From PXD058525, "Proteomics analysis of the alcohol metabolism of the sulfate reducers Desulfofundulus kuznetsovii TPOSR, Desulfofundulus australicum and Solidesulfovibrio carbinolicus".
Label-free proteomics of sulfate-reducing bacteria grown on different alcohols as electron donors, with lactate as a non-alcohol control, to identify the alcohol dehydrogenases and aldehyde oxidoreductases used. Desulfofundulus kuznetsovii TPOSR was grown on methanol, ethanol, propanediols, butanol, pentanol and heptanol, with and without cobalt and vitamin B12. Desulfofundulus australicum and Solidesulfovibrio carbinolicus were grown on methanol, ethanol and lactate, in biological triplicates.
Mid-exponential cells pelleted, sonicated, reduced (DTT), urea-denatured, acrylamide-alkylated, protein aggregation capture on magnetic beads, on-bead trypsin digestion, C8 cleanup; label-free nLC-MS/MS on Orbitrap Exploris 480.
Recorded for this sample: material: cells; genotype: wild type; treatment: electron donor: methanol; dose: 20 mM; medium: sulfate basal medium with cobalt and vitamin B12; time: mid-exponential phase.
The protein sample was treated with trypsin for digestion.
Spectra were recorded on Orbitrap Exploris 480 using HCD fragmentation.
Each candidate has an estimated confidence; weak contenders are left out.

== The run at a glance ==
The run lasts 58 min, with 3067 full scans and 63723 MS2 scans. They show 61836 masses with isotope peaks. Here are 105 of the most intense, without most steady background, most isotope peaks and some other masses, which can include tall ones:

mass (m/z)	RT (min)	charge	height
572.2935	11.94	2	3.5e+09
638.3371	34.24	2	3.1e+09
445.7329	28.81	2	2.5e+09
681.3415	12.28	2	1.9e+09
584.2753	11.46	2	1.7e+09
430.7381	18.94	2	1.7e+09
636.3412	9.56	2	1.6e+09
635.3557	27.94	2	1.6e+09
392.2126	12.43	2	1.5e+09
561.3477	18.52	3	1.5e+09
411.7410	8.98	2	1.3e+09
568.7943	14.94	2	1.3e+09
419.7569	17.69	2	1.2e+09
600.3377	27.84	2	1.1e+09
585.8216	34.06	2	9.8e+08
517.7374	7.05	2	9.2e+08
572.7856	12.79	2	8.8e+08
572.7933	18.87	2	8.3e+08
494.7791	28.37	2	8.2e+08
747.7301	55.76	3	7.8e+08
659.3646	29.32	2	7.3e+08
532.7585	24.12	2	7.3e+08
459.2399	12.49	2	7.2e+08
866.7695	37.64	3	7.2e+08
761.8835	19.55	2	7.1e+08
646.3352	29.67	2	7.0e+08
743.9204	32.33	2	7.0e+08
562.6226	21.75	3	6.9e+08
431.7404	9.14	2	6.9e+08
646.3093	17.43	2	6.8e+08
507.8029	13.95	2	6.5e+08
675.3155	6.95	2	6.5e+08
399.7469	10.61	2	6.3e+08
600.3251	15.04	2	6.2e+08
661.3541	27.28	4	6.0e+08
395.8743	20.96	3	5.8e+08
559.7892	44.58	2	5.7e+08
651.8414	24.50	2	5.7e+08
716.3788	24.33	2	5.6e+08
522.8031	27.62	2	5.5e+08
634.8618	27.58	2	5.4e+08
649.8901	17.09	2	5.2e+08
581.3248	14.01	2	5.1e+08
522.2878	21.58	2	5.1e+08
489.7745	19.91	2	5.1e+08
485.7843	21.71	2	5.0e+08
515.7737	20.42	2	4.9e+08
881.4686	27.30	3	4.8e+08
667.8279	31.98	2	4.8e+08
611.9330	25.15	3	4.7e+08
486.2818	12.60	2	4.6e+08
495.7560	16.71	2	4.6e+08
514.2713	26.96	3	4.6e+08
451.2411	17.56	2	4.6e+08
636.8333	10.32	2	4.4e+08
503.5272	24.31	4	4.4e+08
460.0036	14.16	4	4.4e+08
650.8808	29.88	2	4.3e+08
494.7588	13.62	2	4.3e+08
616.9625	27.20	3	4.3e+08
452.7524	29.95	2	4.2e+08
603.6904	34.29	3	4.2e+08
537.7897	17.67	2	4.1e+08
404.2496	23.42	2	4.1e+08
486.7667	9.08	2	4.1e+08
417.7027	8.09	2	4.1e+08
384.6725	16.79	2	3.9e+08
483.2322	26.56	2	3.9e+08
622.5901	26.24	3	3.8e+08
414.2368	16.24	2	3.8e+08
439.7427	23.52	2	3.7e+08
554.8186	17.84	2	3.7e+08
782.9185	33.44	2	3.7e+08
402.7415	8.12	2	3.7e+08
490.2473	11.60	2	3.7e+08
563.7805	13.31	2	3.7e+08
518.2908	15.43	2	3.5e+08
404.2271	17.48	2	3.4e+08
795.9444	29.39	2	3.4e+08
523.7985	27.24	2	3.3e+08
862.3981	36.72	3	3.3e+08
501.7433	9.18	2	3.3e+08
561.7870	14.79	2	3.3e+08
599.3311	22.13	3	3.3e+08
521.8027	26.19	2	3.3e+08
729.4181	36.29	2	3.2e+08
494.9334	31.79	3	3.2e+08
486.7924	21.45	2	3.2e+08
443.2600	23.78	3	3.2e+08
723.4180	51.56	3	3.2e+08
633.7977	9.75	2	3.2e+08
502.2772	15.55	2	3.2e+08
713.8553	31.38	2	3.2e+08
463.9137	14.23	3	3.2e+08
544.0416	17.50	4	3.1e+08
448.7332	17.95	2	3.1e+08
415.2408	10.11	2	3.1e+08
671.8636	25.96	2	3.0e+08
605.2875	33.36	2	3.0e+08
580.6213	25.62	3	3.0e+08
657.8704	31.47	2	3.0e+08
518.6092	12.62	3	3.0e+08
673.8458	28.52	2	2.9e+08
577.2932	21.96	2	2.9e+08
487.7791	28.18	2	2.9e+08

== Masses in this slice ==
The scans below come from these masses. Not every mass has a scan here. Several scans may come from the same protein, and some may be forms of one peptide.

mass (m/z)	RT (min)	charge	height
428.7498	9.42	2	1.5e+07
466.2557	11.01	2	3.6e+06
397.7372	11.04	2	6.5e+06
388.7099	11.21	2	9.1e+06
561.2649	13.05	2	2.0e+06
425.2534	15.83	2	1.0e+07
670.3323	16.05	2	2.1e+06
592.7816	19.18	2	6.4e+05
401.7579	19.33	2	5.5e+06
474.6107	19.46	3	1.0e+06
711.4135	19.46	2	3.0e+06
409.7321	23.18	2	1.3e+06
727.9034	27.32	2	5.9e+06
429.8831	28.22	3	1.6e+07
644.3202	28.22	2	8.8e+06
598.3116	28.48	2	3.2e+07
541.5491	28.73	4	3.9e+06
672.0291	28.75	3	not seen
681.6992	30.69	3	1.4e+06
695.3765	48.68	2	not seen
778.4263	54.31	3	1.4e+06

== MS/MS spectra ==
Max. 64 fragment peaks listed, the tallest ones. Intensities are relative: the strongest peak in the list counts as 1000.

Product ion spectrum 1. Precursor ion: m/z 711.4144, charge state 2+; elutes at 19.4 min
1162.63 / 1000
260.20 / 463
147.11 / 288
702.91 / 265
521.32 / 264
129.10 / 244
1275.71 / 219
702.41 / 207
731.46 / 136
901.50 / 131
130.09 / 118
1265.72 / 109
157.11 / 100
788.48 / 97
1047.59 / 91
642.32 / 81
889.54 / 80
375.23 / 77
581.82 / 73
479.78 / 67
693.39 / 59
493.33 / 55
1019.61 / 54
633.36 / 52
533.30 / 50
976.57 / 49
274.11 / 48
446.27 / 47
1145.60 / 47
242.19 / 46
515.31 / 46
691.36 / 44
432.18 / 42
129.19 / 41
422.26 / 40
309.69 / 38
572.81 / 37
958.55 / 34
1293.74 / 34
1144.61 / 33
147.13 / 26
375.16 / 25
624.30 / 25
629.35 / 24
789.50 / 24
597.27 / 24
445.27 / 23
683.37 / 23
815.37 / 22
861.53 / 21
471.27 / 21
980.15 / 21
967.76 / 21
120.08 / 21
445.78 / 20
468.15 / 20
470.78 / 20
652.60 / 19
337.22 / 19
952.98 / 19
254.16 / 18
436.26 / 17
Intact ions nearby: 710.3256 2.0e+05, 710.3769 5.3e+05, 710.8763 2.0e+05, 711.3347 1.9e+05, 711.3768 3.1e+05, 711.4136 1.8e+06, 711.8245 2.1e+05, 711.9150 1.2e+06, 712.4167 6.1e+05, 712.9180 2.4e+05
Assigned peaks: 147.11 y1 +K, 260.20 y2 +L, 375.23 y3 +D, 446.27 y4 +A, 533.30 y5 +S, 691.36 y7 +GT, 901.50 y9 +PI, 1265.72 y13, 633.36 y13++, 254.16 b2 +RP, 422.26 b4 +PA, 521.32 b5 +V, 731.46 b7 +PI, 788.48 b8 +G, 889.54 b9 +T, 445.27 b9++, 976.57 b10 +S, 1047.59 b11 +A, 1162.63 b12 +D, 581.82 b12++, 1275.71 b13 +L, 129.10 y1-H2O, 130.09 y1-NH3, 242.19 y2-H2O, 436.26 b9-H2O++, 958.55 b10-H2O, 479.78 b10-H2O++, 515.31 b11-H2O++, 1144.61 b12-H2O, 1145.60 b12-NH3, 572.81 b12-H2O++, 629.35 b13-H2O++, 493.33 a5, 861.53 a9, 1019.61 a11, 702.41 precursor-H2O++, 702.91 precursor-NH3++, 274.11 internal SAD
Proposed peptide: RPPAVPIGTSADLK, probability 99%
From: 2-alkenal reductase (C3Y92_06095, A0A4P6HJ17, Solidesulfovibrio carbinolicus)

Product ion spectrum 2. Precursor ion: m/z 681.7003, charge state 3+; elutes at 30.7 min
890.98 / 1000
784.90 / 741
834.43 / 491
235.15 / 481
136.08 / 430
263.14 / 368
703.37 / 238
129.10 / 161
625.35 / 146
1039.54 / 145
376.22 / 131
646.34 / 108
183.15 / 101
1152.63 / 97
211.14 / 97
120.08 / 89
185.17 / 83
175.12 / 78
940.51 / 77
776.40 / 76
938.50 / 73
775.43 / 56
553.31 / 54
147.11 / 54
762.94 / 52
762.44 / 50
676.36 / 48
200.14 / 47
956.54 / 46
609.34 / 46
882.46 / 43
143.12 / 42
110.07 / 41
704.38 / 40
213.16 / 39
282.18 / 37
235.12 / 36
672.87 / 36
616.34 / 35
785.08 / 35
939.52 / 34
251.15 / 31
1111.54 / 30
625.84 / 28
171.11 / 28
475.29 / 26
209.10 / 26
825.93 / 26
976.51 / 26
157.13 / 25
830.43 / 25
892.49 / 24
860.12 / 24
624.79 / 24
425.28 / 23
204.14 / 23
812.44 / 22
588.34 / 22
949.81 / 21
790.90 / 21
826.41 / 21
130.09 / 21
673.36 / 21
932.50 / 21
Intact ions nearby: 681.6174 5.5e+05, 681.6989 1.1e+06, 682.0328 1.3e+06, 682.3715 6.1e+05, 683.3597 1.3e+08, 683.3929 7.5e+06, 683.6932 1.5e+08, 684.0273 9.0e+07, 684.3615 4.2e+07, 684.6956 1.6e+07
Assigned peaks: 175.12 y1 +R, 553.31 y9++, 646.34 y11++ +GE, 703.37 y12++ +N, 784.90 y13++ +Y, 834.43 y14++ +V, 890.98 y15++ +L, 940.51 y16++ +V, 263.14 b2 +YV, 376.22 b3 +L, 812.44 y7-NH3, 825.93 y14-NH3++, 882.46 y15-NH3++, 235.15 a2, 185.17 internal VL-CO, 213.16 internal VL, 136.08 Imm-Y
Proposed peptide: YVLVYNGEIYNAEALRR, probability 99%
From: asparagine synthase (glutamine-hydrolyzing) (asnB, A0A4P6HQK1, Solidesulfovibrio carbinolicus)

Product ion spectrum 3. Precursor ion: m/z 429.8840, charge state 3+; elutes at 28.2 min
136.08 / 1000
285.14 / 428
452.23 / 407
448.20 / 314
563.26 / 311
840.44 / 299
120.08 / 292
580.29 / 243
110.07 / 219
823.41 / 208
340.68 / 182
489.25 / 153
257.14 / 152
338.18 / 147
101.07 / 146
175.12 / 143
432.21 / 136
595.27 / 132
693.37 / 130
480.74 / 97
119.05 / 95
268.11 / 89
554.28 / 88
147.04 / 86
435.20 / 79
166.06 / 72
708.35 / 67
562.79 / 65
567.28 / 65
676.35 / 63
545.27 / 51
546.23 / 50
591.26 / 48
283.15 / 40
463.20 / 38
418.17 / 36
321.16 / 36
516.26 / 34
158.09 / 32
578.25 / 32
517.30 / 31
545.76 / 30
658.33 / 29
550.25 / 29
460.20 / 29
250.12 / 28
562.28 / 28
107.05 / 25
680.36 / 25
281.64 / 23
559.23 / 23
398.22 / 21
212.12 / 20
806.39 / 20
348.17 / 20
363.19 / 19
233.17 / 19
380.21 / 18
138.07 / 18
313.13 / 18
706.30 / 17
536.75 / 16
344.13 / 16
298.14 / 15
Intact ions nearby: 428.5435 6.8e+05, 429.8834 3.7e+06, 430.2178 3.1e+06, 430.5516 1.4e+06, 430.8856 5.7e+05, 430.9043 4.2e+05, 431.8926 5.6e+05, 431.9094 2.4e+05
Assigned peaks: 175.12 y1 +R, 338.18 y2 +Y, 452.23 y3 +N, 580.29 y4 +Q, 693.37 y5 +L, 840.44 y6 +F, 489.25 y7++ +H, 562.79 y8++ +F, 448.20 b3 +YFH, 595.27 b4 +F, 298.14 b4++, 708.35 b5 +L, 158.09 y1-NH3, 321.16 y2-NH3, 435.20 y3-NH3, 562.28 y4-H2O, 563.26 y4-NH3, 676.35 y5-NH3, 823.41 y6-NH3, 480.74 y7-NH3++, 554.28 y8-NH3++, 283.15 a2, 567.28 a4, 680.36 a5, 257.14 internal FH-CO, 285.14 internal FH, 398.22 internal HFL, 432.21 internal FHF, 101.07 Imm-Q, 110.07 Imm-H, 120.08 Imm-F, 136.08 Imm-Y
Proposed peptide: YFHFLQNYR, probability 99%
From: asparagine synthase (glutamine-hydrolyzing) (asnB, A0A4P6HQK1, Solidesulfovibrio carbinolicus)

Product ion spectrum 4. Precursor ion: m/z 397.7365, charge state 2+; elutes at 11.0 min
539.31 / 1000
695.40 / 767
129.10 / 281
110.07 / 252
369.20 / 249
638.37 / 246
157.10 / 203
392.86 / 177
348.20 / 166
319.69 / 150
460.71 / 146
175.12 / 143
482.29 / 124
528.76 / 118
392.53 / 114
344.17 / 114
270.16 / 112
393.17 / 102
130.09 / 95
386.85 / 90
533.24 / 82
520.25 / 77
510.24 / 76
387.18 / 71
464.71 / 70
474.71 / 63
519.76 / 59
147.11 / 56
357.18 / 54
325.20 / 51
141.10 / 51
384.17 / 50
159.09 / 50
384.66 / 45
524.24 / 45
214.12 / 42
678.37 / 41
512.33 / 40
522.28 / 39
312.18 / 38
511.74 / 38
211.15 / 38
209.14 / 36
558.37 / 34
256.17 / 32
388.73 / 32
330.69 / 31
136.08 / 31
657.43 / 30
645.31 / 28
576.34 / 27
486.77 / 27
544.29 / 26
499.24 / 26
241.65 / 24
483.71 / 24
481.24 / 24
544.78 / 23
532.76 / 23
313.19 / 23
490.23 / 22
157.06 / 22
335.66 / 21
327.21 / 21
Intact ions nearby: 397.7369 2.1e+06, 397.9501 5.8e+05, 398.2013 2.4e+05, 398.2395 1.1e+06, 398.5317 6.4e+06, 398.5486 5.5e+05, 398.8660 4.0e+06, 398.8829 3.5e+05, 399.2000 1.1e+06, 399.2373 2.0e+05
Assigned peaks: 175.12 y1 +R, 312.18 y2 +H, 369.20 y3 +G, 482.29 y4 +L, 241.65 y4++, 539.31 y5 +G, 270.16 y5++, 638.37 y6 +V, 319.69 y6++, 695.40 y7 +G, 348.20 y7++, 157.10 b2 +VG, 256.17 b3 +V, 313.19 b4 +G, 522.28 y5-NH3, 678.37 y7-NH3, 129.10 a2, 388.73 precursor-H2O++, 214.12 internal GVG, 327.21 internal GVGL, 110.07 Imm-H
Proposed peptide: VGVGLGHR, probability 99%
From: asparagine synthase (glutamine-hydrolyzing) (asnB, A0A4P6HQK1, Solidesulfovibrio carbinolicus)

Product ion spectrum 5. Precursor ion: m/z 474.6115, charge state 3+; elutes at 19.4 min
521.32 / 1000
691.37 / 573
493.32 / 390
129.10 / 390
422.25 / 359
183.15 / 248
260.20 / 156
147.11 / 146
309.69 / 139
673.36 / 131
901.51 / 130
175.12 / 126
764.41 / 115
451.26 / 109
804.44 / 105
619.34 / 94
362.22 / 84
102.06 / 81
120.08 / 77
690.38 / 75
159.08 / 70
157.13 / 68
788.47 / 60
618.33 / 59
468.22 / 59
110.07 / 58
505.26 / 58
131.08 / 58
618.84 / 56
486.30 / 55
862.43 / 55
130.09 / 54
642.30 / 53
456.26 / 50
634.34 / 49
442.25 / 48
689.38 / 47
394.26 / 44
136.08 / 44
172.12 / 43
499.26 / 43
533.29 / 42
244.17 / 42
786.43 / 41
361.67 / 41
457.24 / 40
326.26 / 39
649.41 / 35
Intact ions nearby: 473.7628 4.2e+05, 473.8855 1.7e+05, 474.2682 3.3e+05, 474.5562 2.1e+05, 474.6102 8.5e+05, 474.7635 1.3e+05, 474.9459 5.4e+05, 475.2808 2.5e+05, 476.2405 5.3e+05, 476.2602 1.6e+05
Same neutral mass as scan 1, in a different charge state and at about the same time. Shared peaks include that scan's b4, b5, b8, y1, y2, y5, y7 and y9.
Assigned peaks: 147.11 y1 +K, 260.20 y2 +L, 533.29 y5 +SAD, 634.34 y6 +T, 691.37 y7 +G, 804.44 y8 +I, 901.51 y9 +P, 451.26 y9++, 422.25 b4, 521.32 b5 +V, 309.69 b6++ +P, 788.47 b8 +IG, 129.10 y1-H2O, 130.09 y1-NH3, 673.36 y7-H2O, 786.43 y8-H2O, 442.25 y9-H2O++, 394.26 a4, 493.32 a5, 131.08 internal GT-CO, 159.08 internal GT
Proposed peptide: RPPAVPIGTSADLK, probability 99%
From: 2-alkenal reductase (C3Y92_06095, A0A4P6HJ17, Solidesulfovibrio carbinolicus)

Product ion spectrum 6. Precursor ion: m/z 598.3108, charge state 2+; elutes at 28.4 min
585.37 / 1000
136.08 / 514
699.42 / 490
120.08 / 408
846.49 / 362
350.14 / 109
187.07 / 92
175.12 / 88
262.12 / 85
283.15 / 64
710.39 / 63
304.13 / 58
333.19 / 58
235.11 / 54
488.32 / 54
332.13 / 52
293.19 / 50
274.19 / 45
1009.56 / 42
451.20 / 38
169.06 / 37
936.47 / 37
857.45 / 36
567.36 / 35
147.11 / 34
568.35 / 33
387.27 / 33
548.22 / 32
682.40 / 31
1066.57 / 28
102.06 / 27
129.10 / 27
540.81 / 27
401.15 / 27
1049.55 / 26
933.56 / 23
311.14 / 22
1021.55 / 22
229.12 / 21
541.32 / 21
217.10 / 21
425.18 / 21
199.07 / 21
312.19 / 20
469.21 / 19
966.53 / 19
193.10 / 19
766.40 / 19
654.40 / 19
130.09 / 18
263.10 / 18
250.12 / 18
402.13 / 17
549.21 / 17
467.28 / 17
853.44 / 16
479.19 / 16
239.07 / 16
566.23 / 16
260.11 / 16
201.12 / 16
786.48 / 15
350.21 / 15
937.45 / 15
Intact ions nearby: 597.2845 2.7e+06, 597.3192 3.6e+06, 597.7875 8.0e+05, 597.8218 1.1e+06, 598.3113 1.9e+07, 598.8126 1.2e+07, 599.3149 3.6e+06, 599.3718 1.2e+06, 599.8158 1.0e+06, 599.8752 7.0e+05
Assigned peaks: 175.12 y1 +R, 274.19 y2 +V, 387.27 y3 +L, 488.32 y4 +T, 585.37 y5 +P, 293.19 y5++, 699.42 y6 +N, 350.21 y6++, 846.49 y7 +F, 1009.56 y8 +Y, 1066.57 y9 +G, 187.07 b2 +EG, 350.14 b3 +Y, 567.36 y5-H2O, 568.35 y5-NH3, 682.40 y6-NH3, 1049.55 y9-NH3, 169.06 b2-H2O, 332.13 b3-H2O, 479.19 b4-H2O, 102.06 a1, 262.12 internal FN, 283.15 internal YF-CO, 311.14 internal YF, 425.18 internal YFN, 120.08 Imm-F, 136.08 Imm-Y
Proposed peptide: EGYFNPTLVR, probability 99%
From: asparagine synthase (glutamine-hydrolyzing) (asnB, A0A4P6HQK1, Solidesulfovibrio carbinolicus)

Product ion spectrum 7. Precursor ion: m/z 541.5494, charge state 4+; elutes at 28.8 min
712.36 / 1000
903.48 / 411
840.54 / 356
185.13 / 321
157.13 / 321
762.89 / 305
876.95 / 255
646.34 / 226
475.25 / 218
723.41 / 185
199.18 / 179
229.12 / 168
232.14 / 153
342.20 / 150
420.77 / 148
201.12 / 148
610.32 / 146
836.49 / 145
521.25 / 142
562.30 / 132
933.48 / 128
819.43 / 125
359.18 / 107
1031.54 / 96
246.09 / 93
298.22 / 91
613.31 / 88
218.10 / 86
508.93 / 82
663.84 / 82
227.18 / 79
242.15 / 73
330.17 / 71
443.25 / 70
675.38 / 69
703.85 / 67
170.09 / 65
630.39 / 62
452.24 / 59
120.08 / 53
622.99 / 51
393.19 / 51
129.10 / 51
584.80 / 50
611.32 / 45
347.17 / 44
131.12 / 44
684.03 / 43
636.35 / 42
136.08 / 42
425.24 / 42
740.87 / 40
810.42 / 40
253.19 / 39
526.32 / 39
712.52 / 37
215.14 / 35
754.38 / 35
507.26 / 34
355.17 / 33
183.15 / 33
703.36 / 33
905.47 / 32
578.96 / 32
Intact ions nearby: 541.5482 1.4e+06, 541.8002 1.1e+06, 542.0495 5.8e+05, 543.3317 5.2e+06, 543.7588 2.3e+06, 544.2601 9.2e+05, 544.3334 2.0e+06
Assigned peaks: 232.14 y2 +GR, 347.17 y3 +D, 562.30 y5 +SK, 675.38 y6 +I, 903.48 y8 +PM, 452.24 y8++, 1031.54 y9 +Q, 584.80 y10++ +H, 613.31 y11++ +G, 663.84 y12++ +T, 712.36 y13++ +P, 475.25 y13+++, 762.89 y14++ +T, 508.93 y14+++, 819.43 y15++ +L, 876.95 y16++ +D, 933.48 y17++ +L, 684.03 y19+++ +AI, 185.13 b2 +LA, 298.22 b3 +I, 526.32 b5 +LD, 507.26 y9-H2O++, 703.36 y13-H2O++, 703.85 y13-NH3++, 754.38 y14-NH3++, 810.42 y15-H2O++, 157.13 a2, 199.18 internal IL-CO, 201.12 internal IS, 215.14 internal LT, 227.18 internal IL, 229.12 internal LD, 330.17 internal DLT, 342.20 internal ILD, 393.19 internal PTGH, 443.25 internal LDLT, 521.25 internal PTGHQ
Proposed peptide: LAILDLTPTGHQPMISKDGR, probability 99%
From: asparagine synthase (glutamine-hydrolyzing) (asnB, A0A4P6HQK1, Solidesulfovibrio carbinolicus)
Another precursor seems to contribute: NMLLGTASFK (2+), giving 246.09 b2, 359.18 b3, 610.32 y6, 723.41 y7, 836.49 y8

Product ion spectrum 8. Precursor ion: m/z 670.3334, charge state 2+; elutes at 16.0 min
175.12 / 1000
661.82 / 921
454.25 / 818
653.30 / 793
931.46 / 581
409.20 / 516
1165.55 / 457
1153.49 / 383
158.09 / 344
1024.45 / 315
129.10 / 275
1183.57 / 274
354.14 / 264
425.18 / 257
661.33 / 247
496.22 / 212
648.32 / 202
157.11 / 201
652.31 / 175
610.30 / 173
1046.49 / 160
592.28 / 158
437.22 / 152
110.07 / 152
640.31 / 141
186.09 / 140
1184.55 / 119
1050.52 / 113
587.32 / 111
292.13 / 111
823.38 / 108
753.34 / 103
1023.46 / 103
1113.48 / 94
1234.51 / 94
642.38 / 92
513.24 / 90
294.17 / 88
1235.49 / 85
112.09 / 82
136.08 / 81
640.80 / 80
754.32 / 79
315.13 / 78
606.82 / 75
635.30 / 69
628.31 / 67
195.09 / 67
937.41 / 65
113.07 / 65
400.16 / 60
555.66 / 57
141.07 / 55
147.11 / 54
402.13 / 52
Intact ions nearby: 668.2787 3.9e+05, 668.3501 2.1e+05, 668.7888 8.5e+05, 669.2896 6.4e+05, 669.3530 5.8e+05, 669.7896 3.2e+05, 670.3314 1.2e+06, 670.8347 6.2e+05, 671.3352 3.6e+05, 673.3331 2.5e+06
Assigned peaks: 175.12 y1 +R, 587.32 y5, 931.46 y8 +GWT, 1046.49 y9 +D, 1183.57 y10 +H, 592.28 y10++, 294.17 b2 +RH, 409.20 b3 +D, 753.34 b6 +GWT, 937.41 b8 +PS, 1050.52 b9 +I, 1165.55 b10 +D, 157.11 y1-H2O, 158.09 y1-NH3, 661.33 precursor-H2O++, 661.82 precursor-NH3++, 110.07 Imm-H, 112.09 Imm-R-NH3
Proposed peptide: RHDGWTPSIDR, probability 99%
From: asparagine synthase (glutamine-hydrolyzing) (asnB, A0A4P6HQK1, Solidesulfovibrio carbinolicus)

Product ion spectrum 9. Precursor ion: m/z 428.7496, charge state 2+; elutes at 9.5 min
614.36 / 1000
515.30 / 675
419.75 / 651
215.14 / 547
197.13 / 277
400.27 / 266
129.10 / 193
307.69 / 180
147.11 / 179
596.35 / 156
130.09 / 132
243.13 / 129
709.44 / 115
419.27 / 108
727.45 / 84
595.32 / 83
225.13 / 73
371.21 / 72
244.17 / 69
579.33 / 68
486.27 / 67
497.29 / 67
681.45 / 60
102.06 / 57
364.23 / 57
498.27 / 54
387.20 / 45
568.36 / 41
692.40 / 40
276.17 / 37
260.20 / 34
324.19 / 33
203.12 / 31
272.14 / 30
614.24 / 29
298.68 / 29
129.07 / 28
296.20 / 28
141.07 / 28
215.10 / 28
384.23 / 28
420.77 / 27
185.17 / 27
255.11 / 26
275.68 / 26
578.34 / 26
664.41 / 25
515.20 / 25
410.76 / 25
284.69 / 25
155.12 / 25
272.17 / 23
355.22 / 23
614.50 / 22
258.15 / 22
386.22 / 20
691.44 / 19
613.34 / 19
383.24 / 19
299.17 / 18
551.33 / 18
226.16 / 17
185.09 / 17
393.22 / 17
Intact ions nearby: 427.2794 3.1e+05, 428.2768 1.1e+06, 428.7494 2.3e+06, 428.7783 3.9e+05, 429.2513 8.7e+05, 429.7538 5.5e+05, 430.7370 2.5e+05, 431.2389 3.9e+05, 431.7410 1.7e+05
Assigned peaks: 147.11 y1 +K, 244.17 y2 +P, 400.27 y3 +R, 515.30 y4 +D, 258.15 y4++, 614.36 y5 +V, 307.69 y5++, 727.45 y6 +L, 364.23 y6++, 243.13 b2 +EL, 613.34 b5 +VDR, 129.10 y1-H2O, 130.09 y1-NH3, 226.16 y2-H2O, 383.24 y3-NH3, 497.29 y4-H2O, 498.27 y4-NH3, 596.35 y5-H2O, 298.68 y5-H2O++, 299.17 y5-NH3++, 709.44 y6-H2O, 355.22 y6-H2O++, 225.13 b2-H2O, 324.19 b3-H2O, 595.32 b5-H2O, 102.06 a1, 215.14 a2, 419.75 precursor-H2O++, 215.10 internal VD, 272.14 internal DR, 371.21 internal VDR
Proposed peptide: ELVDRPK, probability 99%
From: asparagine synthase (glutamine-hydrolyzing) (asnB, A0A4P6HQK1, Solidesulfovibrio carbinolicus)

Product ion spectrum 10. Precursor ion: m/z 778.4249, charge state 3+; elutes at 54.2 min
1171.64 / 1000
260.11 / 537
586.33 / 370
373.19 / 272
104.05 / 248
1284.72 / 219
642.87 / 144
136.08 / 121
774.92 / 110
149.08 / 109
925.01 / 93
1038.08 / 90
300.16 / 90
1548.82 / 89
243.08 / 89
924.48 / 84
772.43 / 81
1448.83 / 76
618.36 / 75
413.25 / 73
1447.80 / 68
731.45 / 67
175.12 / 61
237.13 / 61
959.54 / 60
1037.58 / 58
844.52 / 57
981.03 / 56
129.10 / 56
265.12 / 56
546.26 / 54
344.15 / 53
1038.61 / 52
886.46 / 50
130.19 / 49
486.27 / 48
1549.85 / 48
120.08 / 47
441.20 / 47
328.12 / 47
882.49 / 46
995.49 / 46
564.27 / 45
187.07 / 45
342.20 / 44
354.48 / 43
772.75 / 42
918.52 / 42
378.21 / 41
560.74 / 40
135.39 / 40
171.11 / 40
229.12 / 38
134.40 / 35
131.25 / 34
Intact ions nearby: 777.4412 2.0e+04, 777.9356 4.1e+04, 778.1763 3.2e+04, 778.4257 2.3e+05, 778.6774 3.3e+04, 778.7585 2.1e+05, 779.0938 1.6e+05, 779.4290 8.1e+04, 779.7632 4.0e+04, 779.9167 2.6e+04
Assigned peaks: 175.12 y1 +R, 618.36 y5, 731.45 y6 +L, 844.52 y7 +I, 959.54 y8 +D, 1171.64 y10 +PD, 586.33 y10++, 1284.72 y11 +L, 642.87 y11++, 1447.80 y12 +Y, 1548.82 y13 +T, 774.92 y13++, 924.48 y16++ +DAL, 981.03 y17++ +L, 1037.58 y18++ +L, 260.11 b2 +MQ, 373.19 b3 +L, 486.27 b4 +L, 886.46 b8, 243.08 b2-NH3, 772.43 precursor-H2O+++, 772.75 precursor-NH3+++, 229.12 internal LD, 237.13 internal TY-CO, 265.12 internal TY, 342.20 internal LLD, 344.15 internal DDI, 441.20 internal LPDD, 104.05 Imm-M, 136.08 Imm-Y, 1038.08 y18++ isotope
Proposed peptide: MQLLDALTYLPDDILTKVDR, probability 99%
From: asparagine synthase (glutamine-hydrolyzing) (asnB, A0A4P6HQK1, Solidesulfovibrio carbinolicus)

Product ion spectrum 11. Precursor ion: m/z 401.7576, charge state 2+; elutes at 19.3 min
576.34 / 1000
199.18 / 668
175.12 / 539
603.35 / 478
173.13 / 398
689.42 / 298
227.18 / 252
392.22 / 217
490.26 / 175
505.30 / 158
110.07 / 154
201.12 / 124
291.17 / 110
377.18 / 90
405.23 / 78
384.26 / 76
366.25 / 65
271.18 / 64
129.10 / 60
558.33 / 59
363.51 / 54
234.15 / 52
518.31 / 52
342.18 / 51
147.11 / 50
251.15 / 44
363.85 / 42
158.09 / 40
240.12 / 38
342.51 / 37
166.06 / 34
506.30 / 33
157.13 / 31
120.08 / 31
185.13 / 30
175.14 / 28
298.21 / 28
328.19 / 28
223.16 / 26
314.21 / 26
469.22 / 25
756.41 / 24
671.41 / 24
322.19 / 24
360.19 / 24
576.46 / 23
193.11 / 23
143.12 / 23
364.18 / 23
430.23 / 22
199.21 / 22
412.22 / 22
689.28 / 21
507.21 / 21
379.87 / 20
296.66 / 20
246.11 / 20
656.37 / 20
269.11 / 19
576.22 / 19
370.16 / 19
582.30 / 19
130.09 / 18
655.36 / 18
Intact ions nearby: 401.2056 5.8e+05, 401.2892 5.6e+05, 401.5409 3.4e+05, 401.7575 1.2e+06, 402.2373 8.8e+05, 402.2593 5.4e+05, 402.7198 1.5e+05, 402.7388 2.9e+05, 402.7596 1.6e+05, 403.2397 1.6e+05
Assigned peaks: 147.11 y1 +K, 234.15 y2 +S, 291.17 y3 +G, 392.22 y4 +T, 505.30 y5 +L, 576.34 y6 +A, 689.42 y7 +L, 227.18 b2 +LL, 298.21 b3 +A, 129.10 y1-H2O, 130.09 y1-NH3, 558.33 y6-H2O, 671.41 y7-H2O, 199.18 a2, 157.13 internal LA-CO, 185.13 internal LA, 246.11 internal TGS
Proposed peptide: LLALTGSK, probability 99%
From: 2-alkenal reductase (C3Y92_06095, A0A4P6HJ17, Solidesulfovibrio carbinolicus)

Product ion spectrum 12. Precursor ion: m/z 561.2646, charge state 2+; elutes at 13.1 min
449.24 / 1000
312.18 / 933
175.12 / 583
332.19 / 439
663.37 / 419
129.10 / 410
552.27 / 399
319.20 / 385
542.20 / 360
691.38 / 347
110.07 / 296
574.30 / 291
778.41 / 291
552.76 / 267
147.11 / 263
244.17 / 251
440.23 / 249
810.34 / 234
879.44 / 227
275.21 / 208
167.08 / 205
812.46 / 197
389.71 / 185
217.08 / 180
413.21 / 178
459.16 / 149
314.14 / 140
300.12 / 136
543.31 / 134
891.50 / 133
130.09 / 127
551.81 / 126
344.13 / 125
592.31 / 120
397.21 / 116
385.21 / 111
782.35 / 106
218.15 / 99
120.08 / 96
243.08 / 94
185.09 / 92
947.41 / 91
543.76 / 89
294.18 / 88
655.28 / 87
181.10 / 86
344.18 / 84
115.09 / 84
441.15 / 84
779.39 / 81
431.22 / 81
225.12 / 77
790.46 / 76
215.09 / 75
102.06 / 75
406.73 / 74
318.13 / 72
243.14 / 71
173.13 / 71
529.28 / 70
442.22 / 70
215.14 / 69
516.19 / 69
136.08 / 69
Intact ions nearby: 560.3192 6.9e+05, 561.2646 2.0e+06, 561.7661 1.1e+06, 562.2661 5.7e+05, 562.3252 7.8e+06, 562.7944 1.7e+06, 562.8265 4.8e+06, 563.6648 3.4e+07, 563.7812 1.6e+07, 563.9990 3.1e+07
Assigned peaks: 175.12 y1 +R, 312.18 y2 +H, 449.24 y3 +H, 663.37 y5 +TL, 332.19 y5++, 778.41 y6 +D, 389.71 y6++, 879.44 y7 +T, 440.23 y7++, 243.08 b2 +[-17.0265]-QM, 344.13 b3 +T, 459.16 b4 +D, 810.34 b7 +TLH, 947.41 b8 +H, 431.22 y7-H2O++, 441.15 b4-H2O, 542.20 b5-H2O, 655.28 b6-H2O, 215.09 a2, 782.35 a7, 552.27 precursor-H2O++, 552.76 precursor-NH3++, 215.14 internal TL, 217.08 internal TD, 300.12 internal TDT-H2O, 318.13 internal TDT, 110.07 Imm-H
Proposed peptide: [-17.0265]-QMTDTLHHR, probability 99%
From: asparagine synthase (glutamine-hydrolyzing) (asnB, A0A4P6HQK1, Solidesulfovibrio carbinolicus)

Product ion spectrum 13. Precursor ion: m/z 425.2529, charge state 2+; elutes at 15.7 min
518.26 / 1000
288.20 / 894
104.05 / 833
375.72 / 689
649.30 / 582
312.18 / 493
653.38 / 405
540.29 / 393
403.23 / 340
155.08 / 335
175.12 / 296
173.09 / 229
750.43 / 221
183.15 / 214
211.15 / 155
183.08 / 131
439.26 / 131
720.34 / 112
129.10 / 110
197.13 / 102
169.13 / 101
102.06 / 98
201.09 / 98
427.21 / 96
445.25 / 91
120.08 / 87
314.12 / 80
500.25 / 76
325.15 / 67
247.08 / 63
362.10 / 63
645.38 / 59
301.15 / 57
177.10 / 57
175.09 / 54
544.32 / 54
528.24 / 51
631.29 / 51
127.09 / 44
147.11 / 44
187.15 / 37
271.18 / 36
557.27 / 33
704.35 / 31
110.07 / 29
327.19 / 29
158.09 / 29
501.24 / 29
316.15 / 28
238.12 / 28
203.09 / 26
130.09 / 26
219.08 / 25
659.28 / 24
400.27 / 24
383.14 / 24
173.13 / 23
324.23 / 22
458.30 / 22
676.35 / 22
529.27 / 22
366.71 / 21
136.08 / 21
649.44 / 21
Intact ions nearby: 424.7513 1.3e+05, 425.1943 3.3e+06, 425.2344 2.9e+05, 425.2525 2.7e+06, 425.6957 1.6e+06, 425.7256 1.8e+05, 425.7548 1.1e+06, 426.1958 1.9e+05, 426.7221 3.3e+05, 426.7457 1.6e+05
Assigned peaks: 175.12 y1 +R, 312.18 y2 +H, 427.21 y3 +D, 540.29 y4 +L, 653.38 y5 +L, 327.19 y5++, 750.43 y6 +P, 375.72 y6++, 197.13 b2 +VP, 158.09 y1-NH3, 366.71 y6-H2O++, 169.13 a2, 324.23 internal PLL, 439.26 internal PLLD, 110.07 Imm-H
Proposed peptide: VPLLDHR, probability 99%
From: asparagine synthase (glutamine-hydrolyzing) (asnB, A0A4P6HQK1, Solidesulfovibrio carbinolicus)

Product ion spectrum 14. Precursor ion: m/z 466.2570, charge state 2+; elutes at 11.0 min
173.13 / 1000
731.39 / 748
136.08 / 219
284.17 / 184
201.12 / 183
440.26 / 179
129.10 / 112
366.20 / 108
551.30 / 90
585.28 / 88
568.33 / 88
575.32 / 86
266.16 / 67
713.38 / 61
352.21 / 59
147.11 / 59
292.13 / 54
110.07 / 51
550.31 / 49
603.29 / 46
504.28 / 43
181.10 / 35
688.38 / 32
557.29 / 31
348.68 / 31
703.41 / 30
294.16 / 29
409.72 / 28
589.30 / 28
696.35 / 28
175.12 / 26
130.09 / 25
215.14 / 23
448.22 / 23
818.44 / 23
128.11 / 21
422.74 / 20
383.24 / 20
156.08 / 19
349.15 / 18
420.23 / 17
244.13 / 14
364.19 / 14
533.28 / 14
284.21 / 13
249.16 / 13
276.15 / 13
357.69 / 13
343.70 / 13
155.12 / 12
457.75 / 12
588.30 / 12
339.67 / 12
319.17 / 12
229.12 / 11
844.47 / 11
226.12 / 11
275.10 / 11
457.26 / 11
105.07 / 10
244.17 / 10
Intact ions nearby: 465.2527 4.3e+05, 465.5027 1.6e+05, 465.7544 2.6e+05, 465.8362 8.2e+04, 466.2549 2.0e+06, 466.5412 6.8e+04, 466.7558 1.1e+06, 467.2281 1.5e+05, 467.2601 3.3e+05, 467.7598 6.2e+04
Assigned peaks: 147.11 y1 +K, 284.17 y2 +H, 383.24 y3 +V, 440.26 y4 +G, 568.33 y5 +Q, 731.39 y6 +Y, 366.20 y6++, 844.47 y7 +I, 422.74 y7++, 201.12 b2 +SI, 364.19 b3 +Y, 129.10 y1-H2O, 130.09 y1-NH3, 266.16 y2-H2O, 551.30 y5-NH3, 276.15 y5-NH3++, 173.13 a2, 457.75 precursor-NH3++, 292.13 internal YQ, 294.16 internal GVH, 349.15 internal YQG, 448.22 internal YQGV, 110.07 Imm-H, 136.08 Imm-Y
Proposed peptide: SIYQGVHK, probability 99%
From: asparagine synthase (glutamine-hydrolyzing) (asnB, A0A4P6HQK1, Solidesulfovibrio carbinolicus)

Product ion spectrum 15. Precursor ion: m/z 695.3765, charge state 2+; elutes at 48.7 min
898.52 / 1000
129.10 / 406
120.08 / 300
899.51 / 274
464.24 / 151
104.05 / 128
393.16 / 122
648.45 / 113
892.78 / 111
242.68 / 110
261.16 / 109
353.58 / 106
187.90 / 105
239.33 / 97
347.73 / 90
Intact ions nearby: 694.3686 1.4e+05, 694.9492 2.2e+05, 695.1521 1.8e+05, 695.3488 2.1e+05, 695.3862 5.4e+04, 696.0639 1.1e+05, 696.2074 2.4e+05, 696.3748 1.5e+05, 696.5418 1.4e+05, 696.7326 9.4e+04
Assigned peaks: 898.52 y7, 393.16 b4, 104.05 Imm-M, 120.08 Imm-F
Proposed peptide: MGFGVPIDVWLR, probability 60%
From: asparagine synthase (glutamine-hydrolyzing) (asnB, A0A4P6HQK1, Solidesulfovibrio carbinolicus), if the peptide is right

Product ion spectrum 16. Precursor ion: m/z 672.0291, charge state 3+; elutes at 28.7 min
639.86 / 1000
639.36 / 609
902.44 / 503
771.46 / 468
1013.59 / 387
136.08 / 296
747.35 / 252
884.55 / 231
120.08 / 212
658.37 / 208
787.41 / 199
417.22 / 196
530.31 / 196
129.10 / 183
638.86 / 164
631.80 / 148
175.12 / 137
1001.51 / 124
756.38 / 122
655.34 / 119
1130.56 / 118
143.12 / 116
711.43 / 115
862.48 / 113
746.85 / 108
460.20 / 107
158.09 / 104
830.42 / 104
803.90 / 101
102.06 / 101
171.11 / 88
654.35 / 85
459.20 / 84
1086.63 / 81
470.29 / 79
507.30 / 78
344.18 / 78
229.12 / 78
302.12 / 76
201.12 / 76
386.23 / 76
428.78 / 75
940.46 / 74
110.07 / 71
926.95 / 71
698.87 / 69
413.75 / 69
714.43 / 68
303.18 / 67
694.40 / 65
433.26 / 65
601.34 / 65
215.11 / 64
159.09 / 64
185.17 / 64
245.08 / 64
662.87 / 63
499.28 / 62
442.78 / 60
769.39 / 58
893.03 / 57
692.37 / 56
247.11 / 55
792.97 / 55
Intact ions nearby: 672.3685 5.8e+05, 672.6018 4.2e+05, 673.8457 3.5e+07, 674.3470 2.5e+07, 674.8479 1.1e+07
Assigned peaks: 175.12 y1 +R, 303.18 y2 +Q, 417.22 y3 +N, 658.37 y5 +QL, 787.41 y6 +E, 902.44 y7 +D, 1001.51 y8 +V, 1130.56 y9 +E, 433.26 b3 +YIR, 530.31 b4 +P, 601.34 b5 +A, 714.43 b6 +L, 771.46 b7 +G, 386.23 b7++, 884.55 b8 +I, 442.78 b8++, 1013.59 b9 +E, 507.30 b9++, 158.09 y1-NH3, 769.39 y6-H2O, 698.87 y12-NH3++, 143.12 internal LG-CO, 171.11 internal LG, 201.12 internal EV-CO, 215.11 internal VD, 229.12 internal EV, 245.08 internal DE, 102.06 Imm-E, 136.08 Imm-Y
Proposed peptide: YIRPALGIEVDEQLNQR, probability 99%
From: 2-alkenal reductase (C3Y92_06095, A0A4P6HJ17, Solidesulfovibrio carbinolicus)

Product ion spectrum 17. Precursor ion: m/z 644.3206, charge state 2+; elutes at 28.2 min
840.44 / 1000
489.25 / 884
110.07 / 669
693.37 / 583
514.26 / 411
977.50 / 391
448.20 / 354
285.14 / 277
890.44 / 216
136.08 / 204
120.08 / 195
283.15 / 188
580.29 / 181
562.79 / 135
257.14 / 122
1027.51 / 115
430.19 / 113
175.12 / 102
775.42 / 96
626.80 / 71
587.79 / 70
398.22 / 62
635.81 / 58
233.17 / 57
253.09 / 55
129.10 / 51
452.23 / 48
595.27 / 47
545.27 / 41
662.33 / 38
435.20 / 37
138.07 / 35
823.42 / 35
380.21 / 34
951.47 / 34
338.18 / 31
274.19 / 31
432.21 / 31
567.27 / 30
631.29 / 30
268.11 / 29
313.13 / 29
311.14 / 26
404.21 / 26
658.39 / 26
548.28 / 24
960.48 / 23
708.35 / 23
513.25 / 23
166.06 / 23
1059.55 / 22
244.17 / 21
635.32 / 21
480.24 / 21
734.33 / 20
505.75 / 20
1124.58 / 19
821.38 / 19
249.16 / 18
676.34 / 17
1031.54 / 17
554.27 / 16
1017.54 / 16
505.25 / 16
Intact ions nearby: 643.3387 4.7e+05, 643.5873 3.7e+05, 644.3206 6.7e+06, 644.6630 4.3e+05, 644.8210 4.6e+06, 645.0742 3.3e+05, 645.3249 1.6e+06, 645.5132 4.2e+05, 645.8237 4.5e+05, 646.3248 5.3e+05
Same neutral mass as scan 3, at another charge and at about the same time. Recurring here: scan 3's y1, y2, y3, y4, y5, y6, y7++ and y8++.
Assigned peaks: 175.12 y1 +R, 338.18 y2 +Y, 452.23 y3 +N, 580.29 y4 +Q, 693.37 y5 +L, 840.44 y6 +F, 977.50 y7 +H, 489.25 y7++, 1124.58 y8 +F, 562.79 y8++, 311.14 b2 +YF, 448.20 b3 +H, 595.27 b4 +F, 708.35 b5 +L, 435.20 y3-NH3, 676.34 y5-NH3, 823.42 y6-NH3, 960.48 y7-NH3, 554.27 y8-NH3++, 430.19 b3-H2O, 283.15 a2, 567.27 a4, 635.32 precursor-H2O++, 635.81 precursor-NH3++, 257.14 internal FH-CO, 285.14 internal FH, 398.22 internal HFL, 432.21 internal FHF, 110.07 Imm-H, 120.08 Imm-F, 136.08 Imm-Y
Proposed peptide: YFHFLQNYR, probability 99%
From: asparagine synthase (glutamine-hydrolyzing) (asnB, A0A4P6HQK1, Solidesulfovibrio carbinolicus)

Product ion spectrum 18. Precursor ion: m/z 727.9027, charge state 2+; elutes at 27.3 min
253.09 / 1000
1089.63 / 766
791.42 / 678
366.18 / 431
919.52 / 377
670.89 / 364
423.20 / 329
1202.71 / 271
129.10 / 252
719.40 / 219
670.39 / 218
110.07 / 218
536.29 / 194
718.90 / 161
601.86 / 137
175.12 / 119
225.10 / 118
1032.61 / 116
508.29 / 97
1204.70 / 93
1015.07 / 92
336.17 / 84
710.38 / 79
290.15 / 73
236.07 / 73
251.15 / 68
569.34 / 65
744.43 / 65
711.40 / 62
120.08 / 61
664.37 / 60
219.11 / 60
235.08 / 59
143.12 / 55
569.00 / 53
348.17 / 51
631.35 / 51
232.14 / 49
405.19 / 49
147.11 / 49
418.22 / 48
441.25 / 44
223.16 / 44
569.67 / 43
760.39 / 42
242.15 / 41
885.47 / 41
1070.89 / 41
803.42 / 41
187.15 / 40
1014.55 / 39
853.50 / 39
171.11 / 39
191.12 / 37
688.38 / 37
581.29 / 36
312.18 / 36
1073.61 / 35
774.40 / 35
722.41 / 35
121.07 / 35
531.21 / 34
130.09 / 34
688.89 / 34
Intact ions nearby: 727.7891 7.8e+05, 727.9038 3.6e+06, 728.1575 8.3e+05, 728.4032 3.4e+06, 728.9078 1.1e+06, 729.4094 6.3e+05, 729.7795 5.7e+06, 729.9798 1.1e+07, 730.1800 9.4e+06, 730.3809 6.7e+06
Assigned peaks: 175.12 y1 +R, 232.14 y2 +G, 418.22 y3 +W, 581.29 y4 +Y, 791.42 y6 +PL, 919.52 y7 +K, 1032.61 y8 +I, 1089.63 y9 +G, 1202.71 y10 +L, 601.86 y10++, 670.39 y11++ +H, 253.09 b2 +DH, 366.18 b3 +L, 423.20 b4 +G, 536.29 b5 +I, 774.40 y6-NH3, 508.29 y8-NH3++, 235.08 b2-H2O, 348.17 b3-H2O, 405.19 b4-H2O, 225.10 a2, 718.90 precursor-H2O++, 143.12 internal LG-CO, 171.11 internal LG, 223.16 internal HL-CO, 251.15 internal HL, 110.07 Imm-H, 719.40 precursor-H2O++ isotope
Proposed peptide: DHLGIKPLYWGR, probability 99%
From: asparagine synthase (glutamine-hydrolyzing) (asnB, A0A4P6HQK1, Solidesulfovibrio carbinolicus)

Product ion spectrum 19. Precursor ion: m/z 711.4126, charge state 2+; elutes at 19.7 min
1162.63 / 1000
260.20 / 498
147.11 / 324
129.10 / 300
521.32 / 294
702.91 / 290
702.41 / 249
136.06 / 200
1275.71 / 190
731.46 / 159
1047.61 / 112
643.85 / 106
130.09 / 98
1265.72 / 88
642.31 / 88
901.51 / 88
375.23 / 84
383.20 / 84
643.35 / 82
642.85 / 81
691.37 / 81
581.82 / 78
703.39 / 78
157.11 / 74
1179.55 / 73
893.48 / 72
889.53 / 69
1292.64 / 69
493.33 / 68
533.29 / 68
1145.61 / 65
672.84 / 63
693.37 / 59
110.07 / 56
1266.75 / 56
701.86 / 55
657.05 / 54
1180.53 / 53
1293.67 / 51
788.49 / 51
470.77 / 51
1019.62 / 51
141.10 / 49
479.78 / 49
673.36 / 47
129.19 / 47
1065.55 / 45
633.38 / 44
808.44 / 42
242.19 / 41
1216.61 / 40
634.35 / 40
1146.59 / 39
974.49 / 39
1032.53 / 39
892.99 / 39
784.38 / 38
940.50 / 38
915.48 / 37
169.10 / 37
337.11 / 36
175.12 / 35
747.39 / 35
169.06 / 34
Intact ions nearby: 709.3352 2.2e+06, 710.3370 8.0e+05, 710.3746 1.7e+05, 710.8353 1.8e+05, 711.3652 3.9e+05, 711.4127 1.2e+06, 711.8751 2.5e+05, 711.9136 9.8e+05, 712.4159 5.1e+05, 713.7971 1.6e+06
Same neutral mass as scan 5, in a different charge state and at about the same time. Shared peaks include that scan's b5, b8, y1, y2, y5, y6, y7 and y9.
Assigned peaks: 147.11 y1 +K, 260.20 y2 +L, 375.23 y3 +D, 533.29 y5 +SA, 634.35 y6 +T, 691.37 y7 +G, 901.51 y9 +PI, 1265.72 y13, 633.38 y13++, 521.32 b5, 731.46 b7 +PI, 788.49 b8 +G, 889.53 b9 +T, 1047.61 b11 +SA, 1162.63 b12 +D, 581.82 b12++, 1275.71 b13 +L, 129.10 y1-H2O, 130.09 y1-NH3, 242.19 y2-H2O, 673.36 y7-H2O, 479.78 b10-H2O++, 1145.61 b12-NH3, 493.33 a5, 702.41 precursor-H2O++, 702.91 precursor-NH3++, 141.10 internal PA-CO, 169.10 internal PA
Proposed peptide: RPPAVPIGTSADLK, probability 99%
From: 2-alkenal reductase (C3Y92_06095, A0A4P6HJ17, Solidesulfovibrio carbinolicus)

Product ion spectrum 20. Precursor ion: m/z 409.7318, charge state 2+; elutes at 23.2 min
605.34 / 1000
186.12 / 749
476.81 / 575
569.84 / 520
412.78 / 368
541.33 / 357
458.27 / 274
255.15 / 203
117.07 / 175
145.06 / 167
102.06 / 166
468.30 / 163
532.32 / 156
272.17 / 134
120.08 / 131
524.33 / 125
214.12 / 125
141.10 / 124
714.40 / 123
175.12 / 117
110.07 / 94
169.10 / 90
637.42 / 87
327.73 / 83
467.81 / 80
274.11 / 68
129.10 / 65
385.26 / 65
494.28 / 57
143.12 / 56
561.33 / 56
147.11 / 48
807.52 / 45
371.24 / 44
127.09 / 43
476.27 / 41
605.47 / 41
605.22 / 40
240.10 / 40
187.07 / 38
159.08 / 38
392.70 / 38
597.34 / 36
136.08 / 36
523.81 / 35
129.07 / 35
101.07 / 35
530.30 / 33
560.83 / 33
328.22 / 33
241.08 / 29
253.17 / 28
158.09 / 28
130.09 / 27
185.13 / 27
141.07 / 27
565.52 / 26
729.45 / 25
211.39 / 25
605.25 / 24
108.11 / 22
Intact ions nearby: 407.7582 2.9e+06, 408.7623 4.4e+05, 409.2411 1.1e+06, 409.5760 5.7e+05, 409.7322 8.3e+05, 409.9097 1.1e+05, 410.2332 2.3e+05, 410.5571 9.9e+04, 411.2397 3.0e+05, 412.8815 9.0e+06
Assigned peaks: 175.12 y1 +R, 272.17 y2 +P, 371.24 y3 +V, 458.27 y4 +S, 605.34 y5 +F, 214.12 b2 +NV, 158.09 y1-NH3, 255.15 y2-NH3, 186.12 a2, 120.08 Imm-F
Proposed peptide: NVFSVPR, probability 99%
From: 2-alkenal reductase (C3Y92_06095, A0A4P6HJ17, Solidesulfovibrio carbinolicus)

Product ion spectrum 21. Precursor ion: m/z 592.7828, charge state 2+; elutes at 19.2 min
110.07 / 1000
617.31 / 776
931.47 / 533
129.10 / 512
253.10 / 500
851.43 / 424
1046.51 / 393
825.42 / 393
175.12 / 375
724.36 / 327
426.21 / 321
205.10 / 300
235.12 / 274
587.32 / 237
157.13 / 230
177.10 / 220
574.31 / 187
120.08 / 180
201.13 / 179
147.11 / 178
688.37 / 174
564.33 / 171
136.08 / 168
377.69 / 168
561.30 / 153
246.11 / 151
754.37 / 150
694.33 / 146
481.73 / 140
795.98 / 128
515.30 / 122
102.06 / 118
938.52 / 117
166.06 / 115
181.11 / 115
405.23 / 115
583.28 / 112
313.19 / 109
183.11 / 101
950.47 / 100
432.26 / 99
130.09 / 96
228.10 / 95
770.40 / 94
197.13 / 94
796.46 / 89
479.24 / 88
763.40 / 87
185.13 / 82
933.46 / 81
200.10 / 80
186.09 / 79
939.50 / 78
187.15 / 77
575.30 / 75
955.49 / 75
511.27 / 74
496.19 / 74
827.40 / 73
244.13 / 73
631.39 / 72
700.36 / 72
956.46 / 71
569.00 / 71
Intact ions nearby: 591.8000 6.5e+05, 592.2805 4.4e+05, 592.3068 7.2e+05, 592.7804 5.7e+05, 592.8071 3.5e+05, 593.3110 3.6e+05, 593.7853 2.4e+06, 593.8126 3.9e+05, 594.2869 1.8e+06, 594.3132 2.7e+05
Assigned peaks: 175.12 y1 +R, 587.32 y5, 688.37 y6 +T, 931.47 y8 +GW, 1046.51 y9 +D, 253.10 b2 +HD, 496.19 b4 +GW, 583.28 precursor-H2O++, 110.07 Imm-H
Proposed peptide: HDGWTPSIDR picked at isotope +1, probability 99%
From: asparagine synthase (glutamine-hydrolyzing) (asnB, A0A4P6HQK1, Solidesulfovibrio carbinolicus)

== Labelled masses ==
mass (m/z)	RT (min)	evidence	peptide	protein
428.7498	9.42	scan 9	ELVDRPK	asnB
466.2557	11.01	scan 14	SIYQGVHK	asnB
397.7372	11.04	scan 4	VGVGLGHR	asnB
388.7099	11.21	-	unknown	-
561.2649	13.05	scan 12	[-17.0265]-QMTDTLHHR	asnB
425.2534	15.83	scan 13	VPLLDHR	asnB
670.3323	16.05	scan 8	RHDGWTPSIDR	asnB
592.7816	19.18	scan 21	HDGWTPSIDR picked at isotope +1	asnB
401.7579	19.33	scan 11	LLALTGSK	2-alkenal reductase (A0A4P6HJ17)
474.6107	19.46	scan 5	RPPAVPIGTSADLK	2-alkenal reductase (A0A4P6HJ17)
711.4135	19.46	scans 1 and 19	RPPAVPIGTSADLK	2-alkenal reductase (A0A4P6HJ17)
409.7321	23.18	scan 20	NVFSVPR	2-alkenal reductase (A0A4P6HJ17)
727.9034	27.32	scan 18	DHLGIKPLYWGR	asnB
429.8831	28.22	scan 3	YFHFLQNYR	asnB
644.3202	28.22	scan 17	YFHFLQNYR	asnB
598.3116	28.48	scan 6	EGYFNPTLVR	asnB
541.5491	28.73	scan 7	LAILDLTPTGHQPMISKDGR	asnB
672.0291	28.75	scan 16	YIRPALGIEVDEQLNQR	2-alkenal reductase (A0A4P6HJ17)
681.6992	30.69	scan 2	YVLVYNGEIYNAEALRR	asnB
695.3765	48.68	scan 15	MGFGVPIDVWLR (uncertain)	asnB, if the peptide is right
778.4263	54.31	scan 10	MQLLDALTYLPDDILTKVDR	asnB

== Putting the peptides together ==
- Scans 1, 5, 11, 16, 19 and 20: 4 peptides of 2-alkenal reductase (C3Y92_06095, A0A4P6HJ17, Solidesulfovibrio carbinolicus). These scans cover residues 93-99, 160-173 and 277-301 of its 383 residues.
- Scans 2, 3, 4, 6, 7, 8, 9, 10, 12, 13, 14, 17, 18 and 21: 13 peptides of asparagine synthase (glutamine-hydrolyzing) (asnB, A0A4P6HQK1, Solidesulfovibrio carbinolicus). These scans cover residues 25-33, 46-53, 55-91, 146-157, 173-183, 200-207, 388-396, 494-513, 524-530, 564-570 and 601-610 of its 640 residues. Scan 15 may belong here too.